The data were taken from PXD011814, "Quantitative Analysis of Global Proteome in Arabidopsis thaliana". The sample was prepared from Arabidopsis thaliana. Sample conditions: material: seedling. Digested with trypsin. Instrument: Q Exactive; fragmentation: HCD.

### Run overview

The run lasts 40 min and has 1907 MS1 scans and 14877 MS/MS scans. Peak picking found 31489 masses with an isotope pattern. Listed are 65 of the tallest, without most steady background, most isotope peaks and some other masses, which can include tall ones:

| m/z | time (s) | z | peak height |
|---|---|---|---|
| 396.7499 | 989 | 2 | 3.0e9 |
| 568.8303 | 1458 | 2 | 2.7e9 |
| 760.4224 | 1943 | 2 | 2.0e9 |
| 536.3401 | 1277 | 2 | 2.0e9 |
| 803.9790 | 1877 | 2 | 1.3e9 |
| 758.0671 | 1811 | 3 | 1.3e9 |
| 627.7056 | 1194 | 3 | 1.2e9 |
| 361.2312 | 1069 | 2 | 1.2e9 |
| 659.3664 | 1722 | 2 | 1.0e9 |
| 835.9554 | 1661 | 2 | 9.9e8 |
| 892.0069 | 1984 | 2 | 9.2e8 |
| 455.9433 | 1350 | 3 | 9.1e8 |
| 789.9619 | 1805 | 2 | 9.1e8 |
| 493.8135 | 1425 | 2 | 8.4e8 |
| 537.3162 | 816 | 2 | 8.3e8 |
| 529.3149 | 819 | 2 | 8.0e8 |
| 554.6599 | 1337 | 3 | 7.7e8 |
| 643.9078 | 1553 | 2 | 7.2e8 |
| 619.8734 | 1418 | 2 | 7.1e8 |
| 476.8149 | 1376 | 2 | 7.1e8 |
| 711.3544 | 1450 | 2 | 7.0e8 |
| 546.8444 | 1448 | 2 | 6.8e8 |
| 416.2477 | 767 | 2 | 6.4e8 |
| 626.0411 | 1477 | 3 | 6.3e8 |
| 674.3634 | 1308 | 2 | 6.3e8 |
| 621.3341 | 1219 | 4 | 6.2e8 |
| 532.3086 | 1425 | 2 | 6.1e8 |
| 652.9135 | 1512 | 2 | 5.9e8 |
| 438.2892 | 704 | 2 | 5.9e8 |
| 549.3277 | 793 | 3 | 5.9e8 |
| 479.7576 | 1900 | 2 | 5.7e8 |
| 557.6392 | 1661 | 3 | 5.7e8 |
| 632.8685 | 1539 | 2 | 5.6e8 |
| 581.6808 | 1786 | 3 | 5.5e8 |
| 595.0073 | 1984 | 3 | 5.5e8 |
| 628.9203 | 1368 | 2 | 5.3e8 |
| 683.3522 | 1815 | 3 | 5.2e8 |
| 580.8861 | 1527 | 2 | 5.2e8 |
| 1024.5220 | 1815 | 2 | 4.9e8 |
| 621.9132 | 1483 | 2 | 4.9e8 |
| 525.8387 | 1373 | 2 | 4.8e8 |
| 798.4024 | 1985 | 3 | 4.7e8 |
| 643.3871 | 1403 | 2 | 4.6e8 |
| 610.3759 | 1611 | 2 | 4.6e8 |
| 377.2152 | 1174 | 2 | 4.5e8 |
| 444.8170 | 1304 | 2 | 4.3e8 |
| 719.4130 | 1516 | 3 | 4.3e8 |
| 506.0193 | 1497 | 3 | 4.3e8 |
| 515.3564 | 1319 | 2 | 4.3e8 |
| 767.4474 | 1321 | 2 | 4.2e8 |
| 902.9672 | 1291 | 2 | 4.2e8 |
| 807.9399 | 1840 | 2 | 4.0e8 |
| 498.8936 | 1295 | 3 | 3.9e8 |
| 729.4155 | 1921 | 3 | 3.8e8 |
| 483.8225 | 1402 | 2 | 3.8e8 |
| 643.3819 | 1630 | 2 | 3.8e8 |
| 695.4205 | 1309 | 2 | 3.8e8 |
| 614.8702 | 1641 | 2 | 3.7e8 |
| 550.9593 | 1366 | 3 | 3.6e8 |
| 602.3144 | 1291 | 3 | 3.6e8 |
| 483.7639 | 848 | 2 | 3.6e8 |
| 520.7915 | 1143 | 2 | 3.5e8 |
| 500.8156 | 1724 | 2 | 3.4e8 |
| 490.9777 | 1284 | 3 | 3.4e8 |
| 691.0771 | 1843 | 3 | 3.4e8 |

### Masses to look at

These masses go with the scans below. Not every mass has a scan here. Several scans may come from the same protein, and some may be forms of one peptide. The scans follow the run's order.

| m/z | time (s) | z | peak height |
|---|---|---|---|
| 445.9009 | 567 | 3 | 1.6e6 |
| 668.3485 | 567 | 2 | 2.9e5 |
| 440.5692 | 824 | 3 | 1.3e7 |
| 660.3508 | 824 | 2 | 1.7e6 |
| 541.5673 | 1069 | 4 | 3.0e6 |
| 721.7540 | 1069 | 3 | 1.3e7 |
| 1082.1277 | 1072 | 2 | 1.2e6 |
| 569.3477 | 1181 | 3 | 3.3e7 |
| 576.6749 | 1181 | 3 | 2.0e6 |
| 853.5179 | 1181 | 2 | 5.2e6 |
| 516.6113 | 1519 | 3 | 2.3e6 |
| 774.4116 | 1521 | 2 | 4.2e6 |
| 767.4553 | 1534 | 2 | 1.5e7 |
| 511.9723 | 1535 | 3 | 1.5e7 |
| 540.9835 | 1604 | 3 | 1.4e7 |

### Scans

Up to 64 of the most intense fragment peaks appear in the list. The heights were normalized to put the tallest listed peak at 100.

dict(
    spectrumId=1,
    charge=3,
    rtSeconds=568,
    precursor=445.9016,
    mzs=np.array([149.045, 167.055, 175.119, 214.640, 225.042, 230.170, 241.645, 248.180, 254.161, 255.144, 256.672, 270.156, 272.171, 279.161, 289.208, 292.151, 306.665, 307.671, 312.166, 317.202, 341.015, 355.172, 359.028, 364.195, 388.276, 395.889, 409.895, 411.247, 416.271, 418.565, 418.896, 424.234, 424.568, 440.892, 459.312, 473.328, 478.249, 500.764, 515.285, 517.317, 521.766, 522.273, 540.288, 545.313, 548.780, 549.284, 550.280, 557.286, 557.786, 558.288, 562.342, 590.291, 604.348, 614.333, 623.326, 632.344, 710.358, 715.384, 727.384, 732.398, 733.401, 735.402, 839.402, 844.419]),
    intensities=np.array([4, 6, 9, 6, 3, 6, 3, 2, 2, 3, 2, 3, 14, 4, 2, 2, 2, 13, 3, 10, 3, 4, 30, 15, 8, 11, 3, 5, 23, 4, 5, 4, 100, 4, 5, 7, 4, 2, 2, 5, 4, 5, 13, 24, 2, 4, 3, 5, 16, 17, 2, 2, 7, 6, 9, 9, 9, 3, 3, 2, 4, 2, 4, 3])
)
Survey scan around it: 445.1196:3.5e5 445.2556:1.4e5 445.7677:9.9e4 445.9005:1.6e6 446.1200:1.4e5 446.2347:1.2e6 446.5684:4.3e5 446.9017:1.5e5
Putative peptide: (tmt)-SVESM(ox)ERPR (confidence 0.99)
Peak assignments: precursor-CH4SO+++ at 424.568 | b3 at 545.313 | b2 at 416.271 | y2 at 272.171 | y4-NH3 at 540.288 | b1 at 317.202 | y1 at 175.119 | b4 at 632.344 | a2 at 388.276 | a4 at 604.348 | whole tag at 230.170 | y3++ at 214.640 | b4-H2O at 614.333 | y3-NH3 at 411.247 | a3 at 517.317 | y4++ at 279.161 | y4-H2O++ at 270.156 | y2-NH3 at 255.144 | b5-CH4SO at 715.384 | b6-CH4SO at 844.419 | y6-CH4SO at 727.384 | a1 at 289.208 | y2-H2O at 254.161

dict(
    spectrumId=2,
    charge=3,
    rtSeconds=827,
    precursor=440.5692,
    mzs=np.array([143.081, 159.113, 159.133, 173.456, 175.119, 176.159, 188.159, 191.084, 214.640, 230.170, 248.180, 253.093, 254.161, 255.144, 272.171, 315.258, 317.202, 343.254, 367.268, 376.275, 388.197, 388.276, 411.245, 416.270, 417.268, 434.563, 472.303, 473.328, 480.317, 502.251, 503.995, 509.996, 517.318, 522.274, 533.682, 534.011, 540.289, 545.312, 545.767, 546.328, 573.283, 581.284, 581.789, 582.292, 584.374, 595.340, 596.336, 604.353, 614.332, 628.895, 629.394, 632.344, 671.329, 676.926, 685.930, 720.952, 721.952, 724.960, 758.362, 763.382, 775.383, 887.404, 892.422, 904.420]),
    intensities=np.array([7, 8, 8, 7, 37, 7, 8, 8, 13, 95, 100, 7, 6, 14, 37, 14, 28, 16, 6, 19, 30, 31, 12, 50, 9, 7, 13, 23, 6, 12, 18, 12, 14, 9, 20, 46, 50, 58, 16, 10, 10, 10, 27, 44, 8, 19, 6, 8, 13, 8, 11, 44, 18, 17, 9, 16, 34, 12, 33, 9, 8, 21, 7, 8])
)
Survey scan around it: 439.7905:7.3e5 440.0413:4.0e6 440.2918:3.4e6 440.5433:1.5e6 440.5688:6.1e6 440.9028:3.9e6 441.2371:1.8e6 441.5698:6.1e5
Against scan 1, this peptide measures about 16.00 Da lighter. Shared peaks include scan 1's b1, b2, b3, b4, y1, y2 and y3++.
Putative peptide: (tmt)-SVESMERPR (confidence 0.99)
Peak assignments: whole tag at 230.170 | b3 at 545.312 | b2 at 416.270 | y4-NH3 at 540.289 | b4 at 632.344 | y1 at 175.119 | y2 at 272.171 | y6-NH3 at 758.362 | a2 at 388.276 | y6++ at 388.197 | b1 at 317.202 | y7-NH3 at 887.404 | y5-NH3 at 671.329 | y2-NH3 at 255.144 | a3 at 517.318 | y3++ at 214.640 | b4-H2O at 614.332 | y3-NH3 at 411.245 | y8++ at 502.251 | b5 at 763.382 | y6 at 775.383 | a4 at 604.353 | y7 at 904.420 | precursor-H2O+++ at 434.563 | b6 at 892.422 | y2-H2O at 254.161

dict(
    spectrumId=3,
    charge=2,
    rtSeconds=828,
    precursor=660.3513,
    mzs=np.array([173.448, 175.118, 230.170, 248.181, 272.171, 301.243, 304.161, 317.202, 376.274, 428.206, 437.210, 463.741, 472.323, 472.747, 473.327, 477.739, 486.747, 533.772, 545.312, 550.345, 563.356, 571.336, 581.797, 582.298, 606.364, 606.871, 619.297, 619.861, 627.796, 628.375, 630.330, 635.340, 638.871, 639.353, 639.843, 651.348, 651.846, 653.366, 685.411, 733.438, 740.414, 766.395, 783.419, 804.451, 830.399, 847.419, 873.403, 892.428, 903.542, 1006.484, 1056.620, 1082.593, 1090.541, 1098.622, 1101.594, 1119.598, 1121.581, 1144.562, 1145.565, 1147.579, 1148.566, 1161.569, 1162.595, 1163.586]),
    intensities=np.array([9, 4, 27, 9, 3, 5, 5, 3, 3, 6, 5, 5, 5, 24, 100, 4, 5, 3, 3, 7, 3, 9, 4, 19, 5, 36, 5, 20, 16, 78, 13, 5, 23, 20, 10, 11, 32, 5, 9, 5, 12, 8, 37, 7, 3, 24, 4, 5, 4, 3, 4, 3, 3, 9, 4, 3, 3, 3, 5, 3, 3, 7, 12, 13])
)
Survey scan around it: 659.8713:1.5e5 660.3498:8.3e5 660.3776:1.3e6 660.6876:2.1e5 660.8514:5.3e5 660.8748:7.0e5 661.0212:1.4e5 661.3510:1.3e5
Same neutral mass as scan 2, at another charge and at about the same time. Recurring here: scan 2's b1, b3, b6, y1 and y2.
Putative peptide: (tmt)-SVESMERPR (confidence 0.90)
Peak assignments: precursor-NH3++ at 651.846 | whole tag at 230.170 | precursor-H2O++ at 651.348 | b8 at 1145.565 | b6 at 892.428 | y1 at 175.118 | b1 at 317.202 | y2 at 272.171 | b3 at 545.312

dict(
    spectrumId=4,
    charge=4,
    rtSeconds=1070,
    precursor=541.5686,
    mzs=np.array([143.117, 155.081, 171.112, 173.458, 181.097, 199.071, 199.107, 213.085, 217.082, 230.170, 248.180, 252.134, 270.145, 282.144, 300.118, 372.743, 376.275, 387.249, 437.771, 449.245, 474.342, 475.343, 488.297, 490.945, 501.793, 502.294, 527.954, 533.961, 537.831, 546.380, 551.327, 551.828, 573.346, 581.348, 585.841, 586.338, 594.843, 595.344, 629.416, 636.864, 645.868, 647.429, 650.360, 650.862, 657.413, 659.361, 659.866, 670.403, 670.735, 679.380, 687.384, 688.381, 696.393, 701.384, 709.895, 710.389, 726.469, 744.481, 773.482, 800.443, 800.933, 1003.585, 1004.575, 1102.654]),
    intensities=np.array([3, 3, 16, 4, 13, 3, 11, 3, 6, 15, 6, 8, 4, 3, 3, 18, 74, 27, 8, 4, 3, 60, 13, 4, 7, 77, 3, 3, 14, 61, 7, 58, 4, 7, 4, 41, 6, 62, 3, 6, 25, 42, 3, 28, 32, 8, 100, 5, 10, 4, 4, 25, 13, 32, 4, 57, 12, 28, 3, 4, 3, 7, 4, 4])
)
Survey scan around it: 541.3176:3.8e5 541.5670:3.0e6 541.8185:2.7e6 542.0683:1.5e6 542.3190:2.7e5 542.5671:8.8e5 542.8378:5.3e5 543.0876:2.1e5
Putative peptide: (tmt)-K(tmt)ADTEVSETPTAVK(tmt) (confidence 0.99)
Peak assignments: b8++ at 659.866 | b5++ at 502.294 | y1 at 376.275 | b7++ at 595.344 | y3 at 546.380 | y2 at 475.343 | b6++ at 551.828 | b9++ at 710.389 | y4 at 647.429 | b7-H2O++ at 586.338 | b9-H2O++ at 701.384 | b8-H2O++ at 650.862 | y5 at 744.481 | b3++ at 387.249 | y5++ at 372.743 | internal AV at 171.112 | whole tag at 230.170 | internal TP-H2O at 181.097 | y5-H2O at 726.469 | internal TP at 199.107 | b4++ at 437.771 | internal PTA-H2O at 252.134 | b5 at 1003.585 | internal DT at 217.082 | b6 at 1102.654 | internal PTA at 270.145 | internal DT-H2O at 199.071 | y4-H2O at 629.416 | internal AV-CO at 143.117 | b11-NH3++ at 800.933

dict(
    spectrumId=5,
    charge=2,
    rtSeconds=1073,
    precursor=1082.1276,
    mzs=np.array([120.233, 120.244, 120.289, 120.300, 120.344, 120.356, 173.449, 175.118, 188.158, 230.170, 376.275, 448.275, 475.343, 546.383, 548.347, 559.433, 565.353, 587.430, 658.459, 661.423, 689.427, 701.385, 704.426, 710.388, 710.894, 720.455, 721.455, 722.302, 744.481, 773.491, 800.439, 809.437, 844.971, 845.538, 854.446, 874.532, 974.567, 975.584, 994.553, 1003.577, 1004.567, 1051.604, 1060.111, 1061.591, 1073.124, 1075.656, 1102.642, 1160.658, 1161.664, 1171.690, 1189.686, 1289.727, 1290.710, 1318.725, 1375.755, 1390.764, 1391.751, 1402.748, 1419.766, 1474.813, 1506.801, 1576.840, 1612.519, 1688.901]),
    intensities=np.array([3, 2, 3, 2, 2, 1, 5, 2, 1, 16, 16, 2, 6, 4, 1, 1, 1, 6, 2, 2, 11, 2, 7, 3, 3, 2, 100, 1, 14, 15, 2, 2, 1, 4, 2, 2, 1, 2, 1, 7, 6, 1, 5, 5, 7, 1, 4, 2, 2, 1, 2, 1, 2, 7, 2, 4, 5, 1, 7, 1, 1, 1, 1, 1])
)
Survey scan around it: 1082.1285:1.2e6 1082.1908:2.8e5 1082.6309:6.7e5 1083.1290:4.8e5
The same neutral mass as scan 4, in a different charge state and at about the same time. Shared peaks include scan 4's b5, b6, b9++, y1, y2, y3 and y5.
Putative peptide: (tmt)-K(tmt)ADTEVSETPTAVK(tmt) (confidence 0.99)
Peak assignments: whole tag at 230.170 | y1 at 376.275 | b3 at 773.491 | y5 at 744.481 | b5 at 1003.577 | precursor-H2O++ at 1073.124 | b8 at 1318.725 | b9 at 1419.766 | b1 at 587.430 | y2 at 475.343 | y8 at 1061.591 | b6 at 1102.642 | y3 at 546.383 | y11 at 1390.764 | y6 at 845.538 | b9++ isotope at 710.894 | b9++ at 710.388 | b2 at 658.459 | y9 isotope at 1161.664 | b11++ at 809.437 | a5 at 975.584 | b4 at 874.532 | b7 at 1189.686 | y9 at 1160.658 | b9-H2O++ at 701.385 | b11-H2O++ at 800.439 | b7-H2O at 1171.690 | a1 at 559.433 | b12++ at 844.971 | y13 at 1576.840 | b9-NH3 at 1402.748 | b12 at 1688.901 | y7 at 974.567 | y10 at 1289.727

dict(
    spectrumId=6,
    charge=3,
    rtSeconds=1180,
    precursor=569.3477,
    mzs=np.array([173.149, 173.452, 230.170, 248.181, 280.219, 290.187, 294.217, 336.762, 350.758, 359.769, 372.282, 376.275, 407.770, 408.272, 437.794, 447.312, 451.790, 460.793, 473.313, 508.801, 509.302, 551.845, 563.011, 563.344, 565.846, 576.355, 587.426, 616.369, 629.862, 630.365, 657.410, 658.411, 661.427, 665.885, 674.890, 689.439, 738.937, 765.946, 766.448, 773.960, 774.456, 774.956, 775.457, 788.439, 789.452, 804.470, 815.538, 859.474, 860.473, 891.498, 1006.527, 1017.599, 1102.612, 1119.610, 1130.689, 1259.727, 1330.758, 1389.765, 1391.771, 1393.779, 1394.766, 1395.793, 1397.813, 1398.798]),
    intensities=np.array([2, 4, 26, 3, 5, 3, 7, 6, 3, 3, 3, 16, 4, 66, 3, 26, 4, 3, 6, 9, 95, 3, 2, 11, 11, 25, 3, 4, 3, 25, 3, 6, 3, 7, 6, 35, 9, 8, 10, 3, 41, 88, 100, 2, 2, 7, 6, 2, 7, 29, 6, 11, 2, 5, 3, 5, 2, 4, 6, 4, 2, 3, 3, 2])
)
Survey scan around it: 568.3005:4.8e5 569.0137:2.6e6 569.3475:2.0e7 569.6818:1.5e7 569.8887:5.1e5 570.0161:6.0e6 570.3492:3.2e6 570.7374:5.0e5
Putative peptide: (tmt)-K(tmt)LDSDIEAK(tmt) (confidence 0.50) or (tmt)-K(tmt)IDSDIEAK(tmt) (confidence 0.50)
Peak assignments (best match): b5++ at 509.302 | b3++ at 408.272 | y4 at 689.439 | y6 at 891.498 | y2 at 447.312 | whole tag at 230.170 | y3 at 576.355 | b7++ at 630.365 | y1 at 376.275 | b5 at 1017.599 | b6++ at 565.846 | precursor-H2O+++ at 563.344 | b1++ at 294.217 | b8++ at 665.885 | y5 at 804.470 | y7 at 1006.527 | b3 at 815.538 | b7 at 1259.727 | y8 at 1119.610 | b4++ at 451.790 | b2++ at 350.758 | b6 at 1130.689 | b1 at 587.426 | b8 at 1330.758

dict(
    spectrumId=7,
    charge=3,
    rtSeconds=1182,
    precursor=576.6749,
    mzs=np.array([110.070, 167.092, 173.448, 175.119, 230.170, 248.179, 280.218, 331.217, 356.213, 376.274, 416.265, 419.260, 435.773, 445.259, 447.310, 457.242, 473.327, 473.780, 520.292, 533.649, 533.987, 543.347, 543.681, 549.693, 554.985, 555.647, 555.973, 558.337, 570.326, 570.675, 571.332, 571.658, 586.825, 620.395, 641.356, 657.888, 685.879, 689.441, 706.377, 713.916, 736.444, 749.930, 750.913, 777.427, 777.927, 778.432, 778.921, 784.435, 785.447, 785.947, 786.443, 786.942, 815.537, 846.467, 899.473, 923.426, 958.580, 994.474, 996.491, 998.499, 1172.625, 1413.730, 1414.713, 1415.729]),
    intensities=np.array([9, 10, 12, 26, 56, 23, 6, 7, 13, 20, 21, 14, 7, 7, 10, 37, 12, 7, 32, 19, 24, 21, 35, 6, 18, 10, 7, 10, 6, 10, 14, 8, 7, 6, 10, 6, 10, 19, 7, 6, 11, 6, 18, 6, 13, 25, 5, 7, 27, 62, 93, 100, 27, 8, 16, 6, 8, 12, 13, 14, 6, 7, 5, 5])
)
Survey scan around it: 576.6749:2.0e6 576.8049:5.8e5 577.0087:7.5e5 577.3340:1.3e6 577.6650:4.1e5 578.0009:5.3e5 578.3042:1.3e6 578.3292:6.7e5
Putative peptide: unidentified

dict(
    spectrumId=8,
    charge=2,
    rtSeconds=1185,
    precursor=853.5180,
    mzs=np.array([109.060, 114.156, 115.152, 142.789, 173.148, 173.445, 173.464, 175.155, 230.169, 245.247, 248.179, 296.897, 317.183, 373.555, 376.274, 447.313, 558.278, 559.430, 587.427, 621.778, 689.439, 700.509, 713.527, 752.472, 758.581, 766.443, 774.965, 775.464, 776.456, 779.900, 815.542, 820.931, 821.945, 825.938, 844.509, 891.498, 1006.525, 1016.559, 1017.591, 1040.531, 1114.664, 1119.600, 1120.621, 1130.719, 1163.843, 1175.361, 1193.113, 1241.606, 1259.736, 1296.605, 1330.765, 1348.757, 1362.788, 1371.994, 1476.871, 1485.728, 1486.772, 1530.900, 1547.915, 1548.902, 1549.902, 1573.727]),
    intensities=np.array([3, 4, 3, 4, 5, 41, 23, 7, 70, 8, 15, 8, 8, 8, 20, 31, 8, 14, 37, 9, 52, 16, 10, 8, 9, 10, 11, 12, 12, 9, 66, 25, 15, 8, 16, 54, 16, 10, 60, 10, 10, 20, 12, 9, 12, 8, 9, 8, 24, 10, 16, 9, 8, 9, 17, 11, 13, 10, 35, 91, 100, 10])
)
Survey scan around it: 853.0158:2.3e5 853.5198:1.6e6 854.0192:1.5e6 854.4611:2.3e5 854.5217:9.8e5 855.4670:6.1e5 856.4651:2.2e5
Putative peptide: (tmt)-K(tmt)LDSDIEAK(tmt) (confidence 0.50) or (tmt)-K(tmt)IDSDIEAK(tmt) (confidence 0.50)
Peak assignments (best match): whole tag at 230.169 | b3 at 815.542 | b5 at 1017.591 | y6 at 891.498 | y4 at 689.439 | b1 at 587.427 | y2 at 447.313 | b7 at 1259.736 | y8 at 1119.600 | y1 at 376.274 | y7 at 1006.525 | precursor-H2O++ at 844.509 | b2 at 700.509 | b8 at 1330.765 | a1 at 559.430

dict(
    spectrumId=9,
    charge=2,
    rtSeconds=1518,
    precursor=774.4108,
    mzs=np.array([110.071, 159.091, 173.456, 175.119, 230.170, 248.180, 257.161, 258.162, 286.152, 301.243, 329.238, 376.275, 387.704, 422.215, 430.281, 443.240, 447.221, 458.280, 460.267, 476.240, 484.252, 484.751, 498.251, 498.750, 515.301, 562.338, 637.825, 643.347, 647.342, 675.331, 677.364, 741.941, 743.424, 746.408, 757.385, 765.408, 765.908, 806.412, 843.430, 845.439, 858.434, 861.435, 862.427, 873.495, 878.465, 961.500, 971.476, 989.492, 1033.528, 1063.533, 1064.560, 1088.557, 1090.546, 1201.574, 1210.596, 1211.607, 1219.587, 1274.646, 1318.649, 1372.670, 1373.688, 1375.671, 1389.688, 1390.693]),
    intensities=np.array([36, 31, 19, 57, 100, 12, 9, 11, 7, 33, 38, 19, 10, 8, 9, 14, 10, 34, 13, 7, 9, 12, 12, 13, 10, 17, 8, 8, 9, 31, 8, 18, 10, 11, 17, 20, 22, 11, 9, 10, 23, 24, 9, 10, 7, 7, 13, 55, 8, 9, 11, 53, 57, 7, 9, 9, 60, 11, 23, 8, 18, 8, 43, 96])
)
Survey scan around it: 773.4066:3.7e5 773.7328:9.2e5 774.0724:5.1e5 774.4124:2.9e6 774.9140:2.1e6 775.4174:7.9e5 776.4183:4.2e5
Putative peptide: (tmt)-VEGC(cam)VSQVWVR (confidence 0.99)
Peak assignments: whole tag at 230.170 | y10 at 1219.587 | y9 at 1090.546 | y1 at 175.119 | b7 at 989.492 | b8 at 1088.557 | b1 at 329.238 | b2 at 458.280 | a1 at 301.243 | W immonium at 159.091 | b4 at 675.331 | b6 at 861.435 | precursor-NH3++ at 765.908 | precursor-H2O++ at 765.408 | y3-NH3 at 443.240 | y3 at 460.267 | b7-H2O at 971.476 | b9 at 1274.646 | internal VW-CO at 258.162 | y7 at 873.495 | b3 at 515.301 | y2-NH3 at 257.161 | b6-H2O at 843.430 | a2 at 430.281 | y8 at 1033.528 | a7 at 961.500 | y10-H2O at 1201.574 | internal VW at 286.152
Likely also present: (tmt)-GC(cam)PVNTHLFSGIEDGEK(tmt)/3 at m/z 773.40, with y1 at 376.275 | b2 at 447.221 | y3 at 562.338 | b4 at 643.347 | y4 at 677.364 | b5 at 757.385 | y5 at 806.412 | b6 at 858.434

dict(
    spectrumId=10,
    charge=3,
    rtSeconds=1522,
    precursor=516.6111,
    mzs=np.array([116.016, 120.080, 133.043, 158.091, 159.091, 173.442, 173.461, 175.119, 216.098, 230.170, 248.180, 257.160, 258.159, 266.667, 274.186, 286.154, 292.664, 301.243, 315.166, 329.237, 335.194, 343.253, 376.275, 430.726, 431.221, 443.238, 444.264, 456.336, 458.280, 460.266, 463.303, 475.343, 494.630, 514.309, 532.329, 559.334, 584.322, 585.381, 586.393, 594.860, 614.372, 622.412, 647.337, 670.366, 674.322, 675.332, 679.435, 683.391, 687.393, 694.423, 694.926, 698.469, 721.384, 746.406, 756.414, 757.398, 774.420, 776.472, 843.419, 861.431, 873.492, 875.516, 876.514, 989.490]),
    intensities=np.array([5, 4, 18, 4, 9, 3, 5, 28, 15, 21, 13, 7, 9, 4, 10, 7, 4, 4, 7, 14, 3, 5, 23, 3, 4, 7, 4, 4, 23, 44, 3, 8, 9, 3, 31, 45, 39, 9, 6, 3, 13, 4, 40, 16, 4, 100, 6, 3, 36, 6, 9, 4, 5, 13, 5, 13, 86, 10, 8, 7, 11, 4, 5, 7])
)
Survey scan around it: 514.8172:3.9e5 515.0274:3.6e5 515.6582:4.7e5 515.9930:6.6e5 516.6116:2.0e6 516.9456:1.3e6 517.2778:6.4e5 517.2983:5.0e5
Same neutral mass as scan 9, in a different charge state and at about the same time. Shared peaks include scan 9's b1, b2, b4, b6, b7, y1, y3 and y7.
Putative peptide: (tmt)-VEGC(cam)VSQVWVR (confidence 0.99)
Peak assignments: b4 at 675.332 | y6 at 774.420 | y4 at 559.334 | y3 at 460.266 | a4 at 647.337 | y5 at 687.393 | y1 at 175.119 | b2 at 458.280 | whole tag at 230.170 | C(cam) immonium at 133.043 | y5-NH3 at 670.366 | internal SQ at 216.098 | b1 at 329.237 | y6-NH3 at 757.398 | y7 at 873.492 | y2 at 274.186 | W immonium at 159.091 | internal VW-CO at 258.159 | b6-H2O at 843.419 | b6 at 861.431 | y3-NH3 at 443.238 | internal VW at 286.154 | internal VSQ at 315.166 | y2-NH3 at 257.160 | b7 at 989.490 | y6-H2O at 756.414 | a1 at 301.243 | y1-NH3 at 158.091

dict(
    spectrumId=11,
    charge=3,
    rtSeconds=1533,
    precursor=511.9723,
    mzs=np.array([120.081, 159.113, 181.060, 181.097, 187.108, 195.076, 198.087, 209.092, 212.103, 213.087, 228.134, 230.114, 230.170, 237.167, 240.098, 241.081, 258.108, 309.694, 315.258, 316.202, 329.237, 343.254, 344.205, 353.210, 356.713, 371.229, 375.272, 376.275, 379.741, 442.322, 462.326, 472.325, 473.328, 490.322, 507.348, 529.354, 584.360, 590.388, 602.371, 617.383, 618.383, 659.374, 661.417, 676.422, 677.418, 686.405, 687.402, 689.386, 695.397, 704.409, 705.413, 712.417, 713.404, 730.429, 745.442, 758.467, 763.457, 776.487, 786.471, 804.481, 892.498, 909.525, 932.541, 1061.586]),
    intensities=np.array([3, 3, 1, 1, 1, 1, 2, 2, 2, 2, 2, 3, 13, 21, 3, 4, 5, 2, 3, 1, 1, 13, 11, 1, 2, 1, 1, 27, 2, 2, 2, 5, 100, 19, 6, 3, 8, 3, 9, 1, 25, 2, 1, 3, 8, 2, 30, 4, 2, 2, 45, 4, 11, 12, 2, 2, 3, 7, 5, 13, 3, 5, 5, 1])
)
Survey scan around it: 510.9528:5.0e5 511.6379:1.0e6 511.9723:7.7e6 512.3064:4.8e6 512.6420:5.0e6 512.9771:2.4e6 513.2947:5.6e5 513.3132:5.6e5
Putative peptide: (tmt)-LFQSVQEPK(tmt) (confidence 0.99)
Peak assignments: y2 at 473.328 | b4 at 705.413 | b4-H2O at 687.402 | y1 at 376.275 | b3 at 618.383 | y2++ at 237.167 | b2 at 490.322 | whole tag at 230.170 | b5 at 804.481 | b1 at 343.254 | y4 at 730.429 | y4-NH3 at 713.404 | y3 at 602.371 | y3-H2O at 584.360 | a4 at 677.418 | a5 at 776.487 | internal QE at 258.108 | b6 at 932.541 | b5-H2O at 786.471 | y4-H2O at 712.417 | a3 at 590.388 | internal QE-CO at 230.114 | internal SV-CO at 159.113 | internal QE-H2O at 240.098 | F immonium at 120.081 | a1 at 315.258 | y4-H2O++ at 356.713 | a2 at 462.326 | internal VQ at 228.134 | b7 at 1061.586 | internal SV at 187.108

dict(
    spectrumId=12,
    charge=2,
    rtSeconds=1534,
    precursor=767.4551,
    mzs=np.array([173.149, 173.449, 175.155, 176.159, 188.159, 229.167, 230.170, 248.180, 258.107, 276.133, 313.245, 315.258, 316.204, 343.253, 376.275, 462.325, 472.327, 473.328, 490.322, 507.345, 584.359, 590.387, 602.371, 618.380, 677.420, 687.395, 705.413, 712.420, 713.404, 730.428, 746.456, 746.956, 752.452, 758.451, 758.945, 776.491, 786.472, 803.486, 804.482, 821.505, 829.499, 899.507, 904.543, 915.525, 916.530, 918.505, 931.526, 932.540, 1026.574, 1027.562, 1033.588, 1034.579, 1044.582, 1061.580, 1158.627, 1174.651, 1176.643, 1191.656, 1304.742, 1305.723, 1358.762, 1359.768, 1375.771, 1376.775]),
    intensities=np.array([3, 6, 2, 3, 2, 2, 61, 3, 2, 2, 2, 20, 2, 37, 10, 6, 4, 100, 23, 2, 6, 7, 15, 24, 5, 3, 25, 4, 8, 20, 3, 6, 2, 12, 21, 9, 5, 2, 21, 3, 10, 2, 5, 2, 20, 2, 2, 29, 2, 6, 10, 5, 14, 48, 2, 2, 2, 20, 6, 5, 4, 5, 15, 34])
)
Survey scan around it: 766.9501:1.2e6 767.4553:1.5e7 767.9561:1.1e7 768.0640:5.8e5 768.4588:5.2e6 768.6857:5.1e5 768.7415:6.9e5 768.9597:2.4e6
Same neutral mass as scan 11, at another charge and at about the same time. Recurring here: scan 11's b4, b5, b6, b7, y1, y2, y3 and y4.
Putative peptide: (tmt)-LFQSVQEPK(tmt) (confidence 0.99)
Peak assignments: y2 at 473.328 | whole tag at 230.170 | b7 at 1061.580 | b1 at 343.253 | b6 at 932.540 | b4 at 705.413 | b3 at 618.380 | b2 at 490.322 | precursor-NH3++ at 758.945 | b5 at 804.482 | y8 at 1191.656 | y4 at 730.428 | y6 at 916.530 | a1 at 315.258 | y3 at 602.371 | y7 at 1044.582 | precursor-H2O++ at 758.451 | a7 at 1033.588 | y5 at 829.499 | y1 at 376.275 | a5 at 776.491 | y4-NH3 at 713.404 | a3 at 590.387 | y3-H2O at 584.359 | a2 at 462.325 | y7-NH3 at 1027.562 | b5-H2O at 786.472 | a6 at 904.543 | a4 at 677.420 | y4-H2O at 712.420 | b4-H2O at 687.395 | y7-H2O at 1026.574 | internal FQ at 276.133 | b8 at 1158.627 | y6-NH3 at 899.507 | internal QE at 258.107

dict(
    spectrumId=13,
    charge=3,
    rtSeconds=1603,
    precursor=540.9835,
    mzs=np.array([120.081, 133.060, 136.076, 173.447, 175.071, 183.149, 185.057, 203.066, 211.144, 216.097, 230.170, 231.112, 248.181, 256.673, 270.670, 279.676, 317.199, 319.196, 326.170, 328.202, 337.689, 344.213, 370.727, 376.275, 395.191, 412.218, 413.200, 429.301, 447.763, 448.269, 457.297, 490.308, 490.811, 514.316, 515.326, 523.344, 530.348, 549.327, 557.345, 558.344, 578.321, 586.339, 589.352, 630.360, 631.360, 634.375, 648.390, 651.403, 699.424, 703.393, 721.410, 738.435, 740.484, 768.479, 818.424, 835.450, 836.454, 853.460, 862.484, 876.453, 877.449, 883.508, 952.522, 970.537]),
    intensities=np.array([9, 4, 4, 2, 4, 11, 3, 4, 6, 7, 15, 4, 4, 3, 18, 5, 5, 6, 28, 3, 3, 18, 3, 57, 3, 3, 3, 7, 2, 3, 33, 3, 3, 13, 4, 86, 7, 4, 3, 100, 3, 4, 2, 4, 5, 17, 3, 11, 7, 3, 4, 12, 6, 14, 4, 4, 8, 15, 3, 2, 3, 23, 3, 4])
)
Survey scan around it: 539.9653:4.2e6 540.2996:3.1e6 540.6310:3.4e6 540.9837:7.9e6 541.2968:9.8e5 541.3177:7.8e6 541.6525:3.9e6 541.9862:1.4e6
Putative peptide: (tmt)-NLTPLDSQFK(tmt) (confidence 0.99)
Peak assignments: b3 at 558.344 | y2 at 523.344 | y1 at 376.275 | b2 at 457.297 | internal PLD at 326.170 | b6 at 883.508 | b1 at 344.213 | y3-NH3 at 634.375 | y5 at 853.460 | whole tag at 230.170 | b5 at 768.479 | y4 at 738.435 | internal PL-CO at 183.149 | y3 at 651.403 | F immonium at 120.081 | a2 at 429.301 | internal SQ at 216.097 | a3 at 530.348 | a5 at 740.484 | internal PL at 211.144 | y5-H2O at 835.450 | internal DS at 203.066 | internal DS-CO at 175.071 | b7 at 970.537 | y9-H2O++ at 630.360 | y4-NH3 at 721.410 | b7-H2O at 952.522 | internal PLDS at 413.200 | internal DS-H2O at 185.057

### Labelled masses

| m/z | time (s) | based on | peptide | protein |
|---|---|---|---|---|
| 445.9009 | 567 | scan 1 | (tmt)-SVESM(ox)ERPR | EIF4B2 |
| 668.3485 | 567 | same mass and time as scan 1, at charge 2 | (tmt)-SVESM(ox)ERPR | EIF4B2 |
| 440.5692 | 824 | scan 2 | (tmt)-SVESMERPR | EIF4B2 |
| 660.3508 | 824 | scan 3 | (tmt)-SVESMERPR | EIF4B2 |
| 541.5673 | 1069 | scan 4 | (tmt)-K(tmt)ADTEVSETPTAVK(tmt) | EIF4B2 |
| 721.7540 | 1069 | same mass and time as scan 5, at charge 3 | (tmt)-K(tmt)ADTEVSETPTAVK(tmt) | EIF4B2 |
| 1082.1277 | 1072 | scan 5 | (tmt)-K(tmt)ADTEVSETPTAVK(tmt) | EIF4B2 |
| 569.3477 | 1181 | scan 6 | (tmt)-K(tmt)LDSDIEAK(tmt) (I or L uncertain) | EIF4B2 |
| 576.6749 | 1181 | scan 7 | no label | - |
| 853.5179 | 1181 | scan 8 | (tmt)-K(tmt)LDSDIEAK(tmt) (I or L uncertain) | EIF4B2 |
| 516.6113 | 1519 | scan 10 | (tmt)-VEGC(cam)VSQVWVR | SUFE1 |
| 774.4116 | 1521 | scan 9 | (tmt)-VEGC(cam)VSQVWVR | SUFE1 |
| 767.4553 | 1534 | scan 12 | (tmt)-LFQSVQEPK(tmt) | SUFE1 |
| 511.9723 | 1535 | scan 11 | (tmt)-LFQSVQEPK(tmt) | SUFE1 |
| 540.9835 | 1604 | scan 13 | (tmt)-NLTPLDSQFK(tmt) | SUFE1 |

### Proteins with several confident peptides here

- Scans 1, 2, 3, 4, 5, 6 and 8: 3 peptides of Eukaryotic translation initiation factor 4B2 (EIF4B2, Q9SAD7). These scans cover residues 275-288, 314-322 and 499-507 of its 549 residues.
- Scans 9, 10, 11, 12 and 13: 3 peptides of SufE-like protein 1, chloroplastic/mitochondrial (SUFE1, Q84W65). These scans cover residues 93-101, 113-122 and 128-138 of its 371 residues.